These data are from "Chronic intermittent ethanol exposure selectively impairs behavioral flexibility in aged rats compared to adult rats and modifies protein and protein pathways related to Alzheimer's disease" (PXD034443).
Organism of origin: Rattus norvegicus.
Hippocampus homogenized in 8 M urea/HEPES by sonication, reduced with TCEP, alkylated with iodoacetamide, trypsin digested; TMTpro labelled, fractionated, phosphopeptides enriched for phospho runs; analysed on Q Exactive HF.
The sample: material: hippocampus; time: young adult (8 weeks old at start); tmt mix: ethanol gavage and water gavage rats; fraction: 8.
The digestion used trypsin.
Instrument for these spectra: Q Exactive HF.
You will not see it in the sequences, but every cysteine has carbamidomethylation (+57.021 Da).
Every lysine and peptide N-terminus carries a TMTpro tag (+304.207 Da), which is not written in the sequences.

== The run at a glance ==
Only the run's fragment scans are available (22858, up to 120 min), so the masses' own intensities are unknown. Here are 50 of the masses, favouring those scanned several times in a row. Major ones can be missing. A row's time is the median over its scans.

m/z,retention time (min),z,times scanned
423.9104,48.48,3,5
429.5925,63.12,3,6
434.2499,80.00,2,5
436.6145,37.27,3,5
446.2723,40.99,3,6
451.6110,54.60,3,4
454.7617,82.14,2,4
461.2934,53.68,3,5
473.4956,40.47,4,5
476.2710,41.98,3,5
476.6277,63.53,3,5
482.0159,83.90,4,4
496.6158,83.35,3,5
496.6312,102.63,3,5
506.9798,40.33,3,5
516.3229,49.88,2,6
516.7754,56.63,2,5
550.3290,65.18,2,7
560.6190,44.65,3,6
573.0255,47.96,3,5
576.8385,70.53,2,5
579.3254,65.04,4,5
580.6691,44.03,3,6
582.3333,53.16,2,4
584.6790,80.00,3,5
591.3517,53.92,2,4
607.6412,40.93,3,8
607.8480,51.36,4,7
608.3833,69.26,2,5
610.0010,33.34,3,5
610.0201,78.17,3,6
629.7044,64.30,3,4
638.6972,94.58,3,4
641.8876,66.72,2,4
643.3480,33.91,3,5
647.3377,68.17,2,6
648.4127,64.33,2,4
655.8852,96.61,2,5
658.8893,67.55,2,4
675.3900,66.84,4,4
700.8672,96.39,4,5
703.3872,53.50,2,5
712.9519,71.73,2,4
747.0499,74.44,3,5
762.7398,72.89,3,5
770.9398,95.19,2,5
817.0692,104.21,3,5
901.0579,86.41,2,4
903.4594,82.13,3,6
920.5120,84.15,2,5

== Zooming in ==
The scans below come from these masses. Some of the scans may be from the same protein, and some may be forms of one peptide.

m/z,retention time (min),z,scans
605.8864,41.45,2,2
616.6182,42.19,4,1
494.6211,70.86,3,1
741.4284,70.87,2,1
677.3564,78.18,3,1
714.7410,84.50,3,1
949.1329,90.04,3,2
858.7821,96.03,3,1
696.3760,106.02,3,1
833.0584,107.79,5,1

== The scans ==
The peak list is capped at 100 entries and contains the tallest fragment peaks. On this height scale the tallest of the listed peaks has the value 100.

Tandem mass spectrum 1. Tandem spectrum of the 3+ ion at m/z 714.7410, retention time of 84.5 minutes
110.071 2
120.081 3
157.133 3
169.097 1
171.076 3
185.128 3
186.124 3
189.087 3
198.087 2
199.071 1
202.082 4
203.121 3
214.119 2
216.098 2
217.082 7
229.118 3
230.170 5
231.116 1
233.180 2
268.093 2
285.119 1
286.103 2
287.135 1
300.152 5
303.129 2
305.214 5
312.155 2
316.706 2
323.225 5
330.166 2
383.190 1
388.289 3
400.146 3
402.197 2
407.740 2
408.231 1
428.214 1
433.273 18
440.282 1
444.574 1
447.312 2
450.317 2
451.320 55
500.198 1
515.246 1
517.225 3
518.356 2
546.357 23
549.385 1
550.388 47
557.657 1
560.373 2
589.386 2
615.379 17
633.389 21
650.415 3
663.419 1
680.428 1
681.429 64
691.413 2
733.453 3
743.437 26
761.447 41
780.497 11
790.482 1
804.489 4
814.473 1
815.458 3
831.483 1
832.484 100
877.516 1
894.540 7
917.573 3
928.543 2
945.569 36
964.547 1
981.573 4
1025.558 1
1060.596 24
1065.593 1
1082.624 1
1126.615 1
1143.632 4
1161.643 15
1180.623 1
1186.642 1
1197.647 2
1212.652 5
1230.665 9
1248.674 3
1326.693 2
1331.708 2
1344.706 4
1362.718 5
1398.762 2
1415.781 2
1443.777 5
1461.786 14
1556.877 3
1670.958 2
Labelled peaks: 451.320 = y_1; 550.388 = y_2; 681.429 = y_3; 780.497 = y_4; 894.540 = y_5; 981.573 = y_6; 1082.624 = y_7; 1197.647 = y_8; 433.273 = b_1; 546.357 = b_2; 633.389 = b_3; 761.447 = b_4; 832.484 = b_5; 945.569 = b_6; 1060.596 = b_7; 1161.643 = b_8; 1248.674 = b_9; 1362.718 = b_10; 1461.786 = b_11; 663.419 = y_3-H2O; 877.516 = y_5-NH3; 964.547 = y_6-NH3; 1065.593 = y_7-NH3; 1180.623 = y_8-NH3; 615.379 = b_3-H2O; 743.437 = b_4-H2O; 814.473 = b_5-H2O; 815.458 = b_5-NH3; 928.543 = b_6-NH3; 1143.632 = b_8-H2O; 1230.665 = b_9-H2O; 1344.706 = b_10-H2O; 1443.777 = b_11-H2O; 733.453 = a_4; 804.489 = a_5; 917.573 = a_6; 157.133 = int. AL-CO; 171.076 = int. TS-H2O; 185.128 = int. AL; 186.124 = int. NV-CO; 189.087 = int. TS; 198.087 = int. SQ-H2O; 199.071 = int. DT-H2O; 202.082 = int. SN; 203.121 = int. VM-CO; 214.119 = int. NV; 216.098 = int. SQ; 217.082 = int. DT; 229.118 = int. LD; 231.116 = int. VM; 285.119 = int. TSN-H2O; 287.135 = int. SQA; 303.129 = int. TSN; 312.155 = int. LDT-H2O; 330.166 = int. LDT; 402.197 = int. TSNV; 428.214 = int. QALD; 305.214 = cleaved tag
Best hit: QLSQALDTSNVMVK
Est. probability: 99%
Next best: nothing close
From: Inverted formin 2 (Inf2, A0ABK0LVR6)

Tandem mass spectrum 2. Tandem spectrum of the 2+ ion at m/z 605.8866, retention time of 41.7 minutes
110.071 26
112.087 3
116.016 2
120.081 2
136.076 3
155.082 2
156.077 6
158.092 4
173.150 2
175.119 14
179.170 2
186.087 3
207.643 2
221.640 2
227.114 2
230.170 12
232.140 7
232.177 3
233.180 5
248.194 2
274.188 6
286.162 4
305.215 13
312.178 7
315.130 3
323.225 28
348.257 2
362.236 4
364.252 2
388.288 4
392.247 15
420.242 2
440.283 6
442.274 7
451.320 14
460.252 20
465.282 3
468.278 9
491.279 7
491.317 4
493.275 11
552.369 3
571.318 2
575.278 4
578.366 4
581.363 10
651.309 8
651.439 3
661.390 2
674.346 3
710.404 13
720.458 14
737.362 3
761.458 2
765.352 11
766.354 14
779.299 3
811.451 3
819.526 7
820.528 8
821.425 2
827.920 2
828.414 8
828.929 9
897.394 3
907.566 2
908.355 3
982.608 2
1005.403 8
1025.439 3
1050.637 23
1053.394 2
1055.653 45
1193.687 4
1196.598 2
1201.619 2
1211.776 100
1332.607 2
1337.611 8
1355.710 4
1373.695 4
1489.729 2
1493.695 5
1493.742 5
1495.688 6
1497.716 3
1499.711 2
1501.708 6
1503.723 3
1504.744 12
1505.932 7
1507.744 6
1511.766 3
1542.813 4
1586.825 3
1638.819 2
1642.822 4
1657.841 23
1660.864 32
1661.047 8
Labelled peaks: no assignments
Best hit: no peptide assigned

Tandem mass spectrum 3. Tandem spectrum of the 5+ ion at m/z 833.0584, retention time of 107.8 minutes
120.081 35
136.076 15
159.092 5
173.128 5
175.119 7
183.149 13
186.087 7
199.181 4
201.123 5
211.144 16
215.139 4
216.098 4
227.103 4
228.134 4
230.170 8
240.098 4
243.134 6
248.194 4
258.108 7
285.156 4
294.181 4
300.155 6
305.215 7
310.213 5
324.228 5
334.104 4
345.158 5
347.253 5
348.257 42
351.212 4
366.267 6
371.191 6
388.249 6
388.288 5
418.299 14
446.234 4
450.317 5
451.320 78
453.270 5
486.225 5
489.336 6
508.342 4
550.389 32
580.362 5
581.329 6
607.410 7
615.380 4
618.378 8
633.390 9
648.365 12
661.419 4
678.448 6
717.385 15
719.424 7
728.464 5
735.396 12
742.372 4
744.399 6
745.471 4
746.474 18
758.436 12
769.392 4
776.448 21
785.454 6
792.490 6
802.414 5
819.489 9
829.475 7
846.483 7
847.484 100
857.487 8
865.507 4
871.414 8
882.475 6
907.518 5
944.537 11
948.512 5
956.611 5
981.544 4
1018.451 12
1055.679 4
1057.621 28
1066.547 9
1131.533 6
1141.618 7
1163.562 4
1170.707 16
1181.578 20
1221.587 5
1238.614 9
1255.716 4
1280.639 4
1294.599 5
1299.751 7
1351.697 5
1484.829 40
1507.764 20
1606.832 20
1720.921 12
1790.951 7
Labelled peaks: 451.320 = y_1; 550.389 = y_2; 678.448 = y_3; 792.490 = y_4; 907.518 = y_5; 1238.614 = y_8; 1351.697 = y_9; 882.475 = y_13^2; 418.299 = b_1; 489.336 = b_2; 618.378 = b_3; 719.424 = b_4; 776.448 = b_5; 847.484 = b_6; 944.537 = b_7; 1057.621 = b_8; 1170.707 = b_9; 1299.751 = b_10; 1484.829 = b_12; 661.419 = y_3-NH3; 1221.587 = y_8-NH3; 758.436 = b_5-H2O; 829.475 = b_6-H2O; 819.489 = a_6; 173.128 = int. LS-CO; 183.149 = int. PL-CO; 186.087 = int. QG; 201.123 = int. LS; 211.144 = int. PL; 215.139 = int. LE-CO; 228.134 = int. QV; 240.098 = int. EQ-H2O; 243.134 = int. LE; 258.108 = int. EQ; 285.156 = int. VGQ; 300.155 = int. LAD; 324.228 = int. PLL; 371.191 = int. LEQ; 453.270 = int. PLLE; 581.329 = int. PLLEQ; 305.215 = cleaved tag
Best hit: LAETGAPLLEQGMIVGQLSLADALIIGNCN(deam)NQVK selected as M+1
Est. probability: 80%
Next best: LAETGAPLLEQGMIVGQLSLADALIIGN(deam)CNNQVK selected as M+1 (confidence 5%)
From: Protein SCAI (Scai, A0A8I6GB80)

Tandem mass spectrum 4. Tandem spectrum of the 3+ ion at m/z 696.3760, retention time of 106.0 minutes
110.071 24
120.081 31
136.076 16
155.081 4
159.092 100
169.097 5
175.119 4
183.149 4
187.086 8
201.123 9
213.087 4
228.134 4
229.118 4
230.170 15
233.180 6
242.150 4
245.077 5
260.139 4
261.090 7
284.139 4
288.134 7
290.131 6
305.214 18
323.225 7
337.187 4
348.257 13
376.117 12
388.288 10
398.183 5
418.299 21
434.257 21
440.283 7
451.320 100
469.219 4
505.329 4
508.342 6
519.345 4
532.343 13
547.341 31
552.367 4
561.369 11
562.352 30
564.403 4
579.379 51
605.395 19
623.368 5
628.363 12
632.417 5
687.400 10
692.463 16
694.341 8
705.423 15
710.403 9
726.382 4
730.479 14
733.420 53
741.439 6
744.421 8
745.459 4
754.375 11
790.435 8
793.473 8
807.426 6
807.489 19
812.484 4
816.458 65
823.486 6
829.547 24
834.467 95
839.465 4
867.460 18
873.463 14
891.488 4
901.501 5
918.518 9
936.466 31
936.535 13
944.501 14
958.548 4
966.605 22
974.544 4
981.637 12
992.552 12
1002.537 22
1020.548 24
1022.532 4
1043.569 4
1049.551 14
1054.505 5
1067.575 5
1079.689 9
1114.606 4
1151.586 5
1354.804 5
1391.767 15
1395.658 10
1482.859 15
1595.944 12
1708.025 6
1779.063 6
Labelled peaks: 451.320 = y_1; 579.379 = y_2; 692.463 = y_3; 807.489 = y_4; 936.535 = y_5; 1067.575 = y_6; 434.257 = b_1; 547.341 = b_2; 733.420 = b_3; 834.467 = b_4; 1020.548 = b_5; 1151.586 = b_6; 1395.658 = b_8; 561.369 = y_2-H2O; 562.352 = y_2-NH3; 918.518 = y_5-H2O; 816.458 = b_4-H2O; 1002.537 = b_5-H2O; 519.345 = a_2; 705.423 = a_3; 992.552 = a_5; 201.123 = int. DL-CO; 229.118 = int. DL; 242.150 = int. LQ; 245.077 = int. ED; 260.139 = int. WT-CO; 261.090 = int. ME; 288.134 = int. WT; 376.117 = int. MED; 159.092 = W immonium; 305.214 = cleaved tag
Best hit: ELWTWMEDLQK
Est. probability: 99%
Next best: nothing close
From: Kalirin (Kalrn, P97924)

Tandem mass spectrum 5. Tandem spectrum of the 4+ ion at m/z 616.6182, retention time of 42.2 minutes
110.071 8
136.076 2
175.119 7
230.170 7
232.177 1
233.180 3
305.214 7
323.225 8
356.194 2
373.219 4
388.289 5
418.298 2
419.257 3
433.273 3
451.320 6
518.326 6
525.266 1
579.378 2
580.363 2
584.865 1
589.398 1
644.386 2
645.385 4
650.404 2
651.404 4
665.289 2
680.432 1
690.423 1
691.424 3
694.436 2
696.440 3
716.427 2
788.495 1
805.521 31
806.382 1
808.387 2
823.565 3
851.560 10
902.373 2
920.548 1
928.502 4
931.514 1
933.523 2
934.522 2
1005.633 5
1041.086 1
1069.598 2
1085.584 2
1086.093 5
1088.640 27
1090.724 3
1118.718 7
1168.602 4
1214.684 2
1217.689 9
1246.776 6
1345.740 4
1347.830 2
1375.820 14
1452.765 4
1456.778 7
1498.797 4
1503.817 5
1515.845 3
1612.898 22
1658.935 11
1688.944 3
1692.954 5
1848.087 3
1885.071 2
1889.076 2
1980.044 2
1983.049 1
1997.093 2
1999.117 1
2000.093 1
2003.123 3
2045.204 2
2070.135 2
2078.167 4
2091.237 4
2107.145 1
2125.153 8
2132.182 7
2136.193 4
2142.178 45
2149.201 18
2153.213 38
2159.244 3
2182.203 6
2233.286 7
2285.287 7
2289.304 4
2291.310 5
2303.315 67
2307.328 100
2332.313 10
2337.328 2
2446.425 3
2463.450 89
Labelled peaks: 175.119 = y_1; 373.219 = y_3; 805.521 = y_4; 920.548 = y_5; 1088.640 = y_7; 1217.689 = y_8; 1345.740 = y_9; 1515.845 = y_11; 1612.898 = y_12; 2045.204 = y_13; 419.257 = b_1; 851.560 = b_2; 1005.633 = b_4; 1118.718 = b_5; 1246.776 = b_6; 1375.820 = b_7; 1658.935 = b_10; 2091.237 = b_11; 356.194 = y_3-NH3; 788.495 = y_4-NH3; 823.565 = a_2; 1090.724 = a_5; 1347.830 = a_7; 2463.450 = prec; 525.266 = int. PGIQE; 645.385 = int. DKP; 716.427 = int. PADK; 305.214 = cleaved tag
Best hit: NKPGIQEPADKPTR
Est. probability: 99%
Next best: nothing close
From: Protein SCAI (Scai, A0A8I6GB80)

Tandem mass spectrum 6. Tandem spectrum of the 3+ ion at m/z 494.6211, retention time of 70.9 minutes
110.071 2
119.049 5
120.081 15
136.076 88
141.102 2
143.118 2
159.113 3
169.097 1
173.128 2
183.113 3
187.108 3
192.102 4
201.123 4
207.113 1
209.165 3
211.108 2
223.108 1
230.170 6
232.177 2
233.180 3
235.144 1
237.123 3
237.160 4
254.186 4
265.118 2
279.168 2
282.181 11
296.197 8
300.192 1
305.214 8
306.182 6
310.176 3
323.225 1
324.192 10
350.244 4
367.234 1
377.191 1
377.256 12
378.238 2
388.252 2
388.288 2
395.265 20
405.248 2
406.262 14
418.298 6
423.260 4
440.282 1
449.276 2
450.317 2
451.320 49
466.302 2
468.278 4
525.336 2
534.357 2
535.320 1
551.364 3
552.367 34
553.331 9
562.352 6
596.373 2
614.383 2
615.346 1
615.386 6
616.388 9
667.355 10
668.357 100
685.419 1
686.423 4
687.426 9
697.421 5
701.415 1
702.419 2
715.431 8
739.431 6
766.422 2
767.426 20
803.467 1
Labelled peaks: 451.320 = y_1; 552.367 = y_2; 715.431 = y_3; 406.262 = b_1; 553.331 = b_2; 668.357 = b_3; 767.426 = b_4; 534.357 = y_2-H2O; 697.421 = y_3-H2O; 535.320 = b_2-H2O; 525.336 = a_2; 739.431 = a_4; 237.123 = int. YT-CO; 265.118 = int. YT; 120.081 = F immonium; 136.076 = Y immonium; 305.214 = cleaved tag
Best hit: TFDVYTK
Est. probability: 99%
Next best: nothing close
From: Protein SCAI (Scai, A0A8I6GB80)

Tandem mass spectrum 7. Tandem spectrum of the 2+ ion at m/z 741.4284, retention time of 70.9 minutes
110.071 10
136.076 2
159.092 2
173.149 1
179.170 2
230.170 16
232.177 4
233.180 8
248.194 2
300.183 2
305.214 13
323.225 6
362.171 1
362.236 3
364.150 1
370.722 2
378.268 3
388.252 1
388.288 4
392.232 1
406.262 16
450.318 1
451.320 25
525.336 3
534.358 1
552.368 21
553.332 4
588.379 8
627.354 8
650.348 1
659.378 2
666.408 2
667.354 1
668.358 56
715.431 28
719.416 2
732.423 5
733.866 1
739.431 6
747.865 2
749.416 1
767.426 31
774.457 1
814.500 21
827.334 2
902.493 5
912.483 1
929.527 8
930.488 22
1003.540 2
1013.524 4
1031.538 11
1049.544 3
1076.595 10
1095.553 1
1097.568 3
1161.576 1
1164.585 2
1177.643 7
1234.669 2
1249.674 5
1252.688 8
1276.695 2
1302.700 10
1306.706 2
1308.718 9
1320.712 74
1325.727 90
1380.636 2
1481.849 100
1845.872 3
The same neutral mass as scan 6, at another charge and at about the same time. Shared peaks include that scan's b_1, b_2, b_3, b_4, y_1, y_2 and y_3.
Labelled peaks: 451.320 = y_1; 552.368 = y_2; 715.431 = y_3; 814.500 = y_4; 929.527 = y_5; 1076.595 = y_6; 406.262 = b_1; 553.332 = b_2; 668.358 = b_3; 767.426 = b_4; 930.488 = b_5; 1031.538 = b_6; 534.358 = y_2-H2O; 650.348 = b_3-H2O; 749.416 = b_4-H2O; 912.483 = b_5-H2O; 1013.524 = b_6-H2O; 378.268 = a_1; 525.336 = a_2; 739.431 = a_4; 902.493 = a_5; 1003.540 = a_6; 732.423 = prec-H2O^2; 1481.849 = prec; 362.171 = int. FDV; 136.076 = Y immonium; 305.214 = cleaved tag
Best hit: TFDVYTK
Est. probability: 99%
Next best: nothing close
From: Protein SCAI (Scai, A0A8I6GB80)

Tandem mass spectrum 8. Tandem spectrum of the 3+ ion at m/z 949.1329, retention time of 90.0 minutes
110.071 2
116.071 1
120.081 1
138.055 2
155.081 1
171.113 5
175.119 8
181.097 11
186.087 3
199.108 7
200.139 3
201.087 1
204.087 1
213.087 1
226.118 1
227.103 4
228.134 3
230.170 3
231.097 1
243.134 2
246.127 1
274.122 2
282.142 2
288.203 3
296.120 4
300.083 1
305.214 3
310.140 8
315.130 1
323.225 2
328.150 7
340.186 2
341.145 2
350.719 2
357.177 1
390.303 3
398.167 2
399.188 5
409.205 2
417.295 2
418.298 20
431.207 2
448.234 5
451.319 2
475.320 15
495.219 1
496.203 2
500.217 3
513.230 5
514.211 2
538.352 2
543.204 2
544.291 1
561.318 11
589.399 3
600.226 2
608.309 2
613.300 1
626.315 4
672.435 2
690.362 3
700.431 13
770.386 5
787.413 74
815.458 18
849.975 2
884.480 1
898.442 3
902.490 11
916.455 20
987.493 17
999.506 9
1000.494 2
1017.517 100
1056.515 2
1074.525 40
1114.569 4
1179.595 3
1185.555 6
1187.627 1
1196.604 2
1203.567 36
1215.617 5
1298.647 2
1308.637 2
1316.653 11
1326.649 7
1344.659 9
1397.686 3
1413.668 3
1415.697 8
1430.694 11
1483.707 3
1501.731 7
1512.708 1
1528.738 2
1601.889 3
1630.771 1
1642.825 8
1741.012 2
Labelled peaks: 175.119 = y_1; 288.203 = y_2; 448.234 = y_3; 561.318 = y_4; 690.362 = y_5; 787.413 = y_6; 916.455 = y_7; 987.493 = y_8; 1074.525 = y_9; 1203.567 = y_10; 1316.653 = y_11; 1430.694 = y_12; 1501.731 = y_13; 1630.771 = y_14; 418.298 = b_1; 475.320 = b_2; 700.431 = b_4; 815.458 = b_5; 902.490 = b_6; 1017.517 = b_7; 1114.569 = b_8; 1215.617 = b_9; 1344.659 = b_10; 1415.697 = b_11; 1642.825 = b_13; 431.207 = y_3-NH3; 544.291 = y_4-NH3; 770.386 = y_6-NH3; 898.442 = y_7-H2O; 1056.515 = y_9-H2O; 1185.555 = y_10-H2O; 1298.647 = y_11-H2O; 1413.668 = y_12-NH3; 884.480 = b_6-H2O; 999.506 = b_7-H2O; 1000.494 = b_7-NH3; 1326.649 = b_10-H2O; 1397.686 = b_11-H2O; 1512.708 = b_12-NH3; 390.303 = a_1; 672.435 = a_4; 1187.627 = a_9; 155.081 = int. GP; 171.113 = int. PT-CO; 181.097 = int. PT-H2O; 186.087 = int. AN; 199.108 = int. PT; 200.139 = int. NL-CO; 201.087 = int. EA; 213.087 = int. DP; 226.118 = int. PQ; 227.103 = int. EP; 228.134 = int. NL; 231.097 = int. TE; 243.134 = int. LE; 246.127 = int. LC-CO; 274.122 = int. LC; 310.140 = int. PTE-H2O; 315.130 = int. EAN; 328.150 = int. PTE; 340.186 = int. PEL; 341.145 = int. PQD; 357.177 = int. NLE; 398.167 = int. GPQD; 399.188 = int. PTEA; 500.217 = int. PELC; 513.230 = int. PTEAN; 543.204 = int. PQDSD; 613.300 = int. PELCI; 626.315 = int. PTEANL; 305.214 = cleaved tag
Best hit: LGPQDSDPTEANLESAEPELCIR
Est. probability: 99%
Next best: nothing close
From: Inverted formin 2 (Inf2, A0ABK0LVR6)

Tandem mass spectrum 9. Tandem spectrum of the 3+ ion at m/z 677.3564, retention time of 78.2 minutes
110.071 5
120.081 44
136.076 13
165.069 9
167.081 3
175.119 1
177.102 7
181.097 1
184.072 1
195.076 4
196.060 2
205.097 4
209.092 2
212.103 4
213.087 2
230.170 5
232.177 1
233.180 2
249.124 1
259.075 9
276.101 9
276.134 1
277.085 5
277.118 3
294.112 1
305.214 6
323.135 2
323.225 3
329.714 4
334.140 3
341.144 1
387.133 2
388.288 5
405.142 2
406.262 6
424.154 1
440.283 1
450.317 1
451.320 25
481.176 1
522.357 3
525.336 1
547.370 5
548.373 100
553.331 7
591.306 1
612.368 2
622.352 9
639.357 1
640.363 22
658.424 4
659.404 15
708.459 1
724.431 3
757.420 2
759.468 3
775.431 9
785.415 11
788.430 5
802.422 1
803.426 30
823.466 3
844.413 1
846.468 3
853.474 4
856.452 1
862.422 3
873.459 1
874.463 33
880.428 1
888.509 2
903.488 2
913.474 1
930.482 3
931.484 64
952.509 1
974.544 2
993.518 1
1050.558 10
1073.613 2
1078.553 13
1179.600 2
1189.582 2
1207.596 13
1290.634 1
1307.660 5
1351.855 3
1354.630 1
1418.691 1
Labelled peaks: 451.320 = y_1; 548.373 = y_2; 823.466 = y_4; 952.509 = y_5; 406.262 = b_1; 553.331 = b_2; 640.363 = b_3; 803.426 = b_4; 874.463 = b_5; 931.484 = b_6; 1078.553 = b_7; 1207.596 = b_8; 1354.630 = b_9; 658.424 = y_3-H2O; 659.404 = y_3-NH3; 759.468 = y_4-CH4SO; 888.509 = y_5-CH4SO; 622.352 = b_3-H2O; 785.415 = b_4-H2O; 856.452 = b_5-H2O; 913.474 = b_6-H2O; 1189.582 = b_8-H2O; 1290.634 = b_9-CH4SO; 1418.691 = b_10-CH4SO; 525.336 = a_2; 612.368 = a_3; 775.431 = a_4; 846.468 = a_5; 903.488 = a_6; 1050.558 = a_7; 1179.600 = a_8; 177.102 = int. GF-CO; 205.097 = int. GF; 249.124 = int. FE-CO; 259.075 = int. EM(ox)-H2O; 276.101 = int. M(ox)Q; 276.134 = int. AGF; 277.085 = int. EM(ox); 277.118 = int. FE; 334.140 = int. GFE; 387.133 = int. EM(ox)Q-H2O; 405.142 = int. EM(ox)Q; 424.154 = int. FEM(ox); 481.176 = int. GFEM(ox); 120.081 = F immonium; 136.076 = Y immonium; 305.214 = cleaved tag
Best hit: TFSYAGFEM(ox)QPK
Est. probability: 99%
Next best: nothing close
From: T-complex protein 1 subunit eta (Cct7, A0A8I6AR12)

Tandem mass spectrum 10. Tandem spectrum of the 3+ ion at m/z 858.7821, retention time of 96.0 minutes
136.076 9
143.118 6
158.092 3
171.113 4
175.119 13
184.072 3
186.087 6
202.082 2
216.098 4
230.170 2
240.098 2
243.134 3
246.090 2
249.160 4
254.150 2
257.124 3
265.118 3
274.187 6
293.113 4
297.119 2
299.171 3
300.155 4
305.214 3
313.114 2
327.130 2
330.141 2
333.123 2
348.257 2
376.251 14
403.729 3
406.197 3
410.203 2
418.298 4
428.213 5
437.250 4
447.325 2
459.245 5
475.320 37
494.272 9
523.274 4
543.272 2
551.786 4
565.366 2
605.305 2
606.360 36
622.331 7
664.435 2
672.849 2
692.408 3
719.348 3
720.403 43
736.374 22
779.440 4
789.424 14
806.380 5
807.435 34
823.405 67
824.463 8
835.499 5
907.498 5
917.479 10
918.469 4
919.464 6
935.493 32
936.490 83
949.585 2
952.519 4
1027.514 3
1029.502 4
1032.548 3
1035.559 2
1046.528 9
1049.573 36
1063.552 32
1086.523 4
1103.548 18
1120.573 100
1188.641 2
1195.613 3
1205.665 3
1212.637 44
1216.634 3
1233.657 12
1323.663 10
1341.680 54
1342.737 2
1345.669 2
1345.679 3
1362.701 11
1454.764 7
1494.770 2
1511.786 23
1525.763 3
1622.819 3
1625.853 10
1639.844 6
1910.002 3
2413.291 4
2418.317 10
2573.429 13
Labelled peaks: 175.119 = y_1; 274.187 = y_2; 437.250 = y_3; 494.272 = y_4; 622.331 = y_5; 736.374 = y_6; 823.405 = y_7; 936.490 = y_8; 1049.573 = y_9; 1212.637 = y_10; 1341.680 = y_11; 1454.764 = y_12; 1511.786 = y_13; 1639.844 = y_14; 376.251 = b_1; 475.320 = b_2; 606.360 = b_3; 720.403 = b_4; 807.435 = b_5; 935.493 = b_6; 1063.552 = b_7; 1120.573 = b_8; 1233.657 = b_9; 1362.701 = b_10; 1525.763 = b_11; 158.092 = y_1-NH3; 605.305 = y_5-NH3; 719.348 = y_6-NH3; 806.380 = y_7-NH3; 919.464 = y_8-NH3; 1032.548 = y_9-NH3; 1195.613 = y_10-NH3; 1323.663 = y_11-H2O; 1494.770 = y_13-NH3; 1622.819 = y_14-NH3; 789.424 = b_5-H2O; 917.479 = b_6-H2O; 918.469 = b_6-NH3; 1046.528 = b_7-NH3; 1103.548 = b_8-NH3; 1216.634 = b_9-NH3; 1345.669 = b_10-NH3; 348.257 = a_1; 447.325 = a_2; 692.408 = a_4; 779.440 = a_5; 907.498 = a_6; 1035.559 = a_7; 1205.665 = a_9; 143.118 = int. GI-CO; 171.113 = int. GI; 184.072 = int. NS-H2O; 186.087 = int. QG; 202.082 = int. NS; 216.098 = int. SQ; 243.134 = int. IE; 246.090 = int. MN; 257.124 = int. QQ; 265.118 = int. EY-CO; 293.113 = int. EY; 299.171 = int. QGI; 300.155 = int. GIE; 330.141 = int. NSQ; 333.123 = int. MNS; 406.197 = int. IEY; 428.213 = int. QGIE; 136.076 = Y immonium; 305.214 = cleaved tag
Best hit: AVMNSQQGIEYILSNQGYVR
Est. probability: 99%
Next best: nothing close
From: Inverted formin 2 (Inf2, A0ABK0LVR6)

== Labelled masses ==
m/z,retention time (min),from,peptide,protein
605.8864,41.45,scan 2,unlabelled,-
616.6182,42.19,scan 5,NKPGIQEPADKPTR,Scai
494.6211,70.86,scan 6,TFDVYTK,Scai
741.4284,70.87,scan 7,TFDVYTK,Scai
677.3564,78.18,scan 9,TFSYAGFEM(ox)QPK,Cct7
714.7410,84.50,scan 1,QLSQALDTSNVMVK,Inf2
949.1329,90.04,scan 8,LGPQDSDPTEANLESAEPELCIR,Inf2
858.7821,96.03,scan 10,AVMNSQQGIEYILSNQGYVR,Inf2
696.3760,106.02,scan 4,ELWTWMEDLQK,Kalrn
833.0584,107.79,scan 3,LAETGAPLLEQGMIVGQLSLADALIIGNCN(deam)NQVK selected as M+1 (uncertain),Scai

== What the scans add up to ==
- Scans 1, 8 and 10: 3 peptides of Inverted formin 2 (Inf2, A0ABK0LVR6). These scans cover residues 43-65 and 132-165 of its 1286 residues.
- Scans 3, 5, 6 and 7: 3 peptides of Protein SCAI (Scai, A0A8I6GB80). These scans cover residues 95-101, 257-290 and 317-330 of its 607 residues.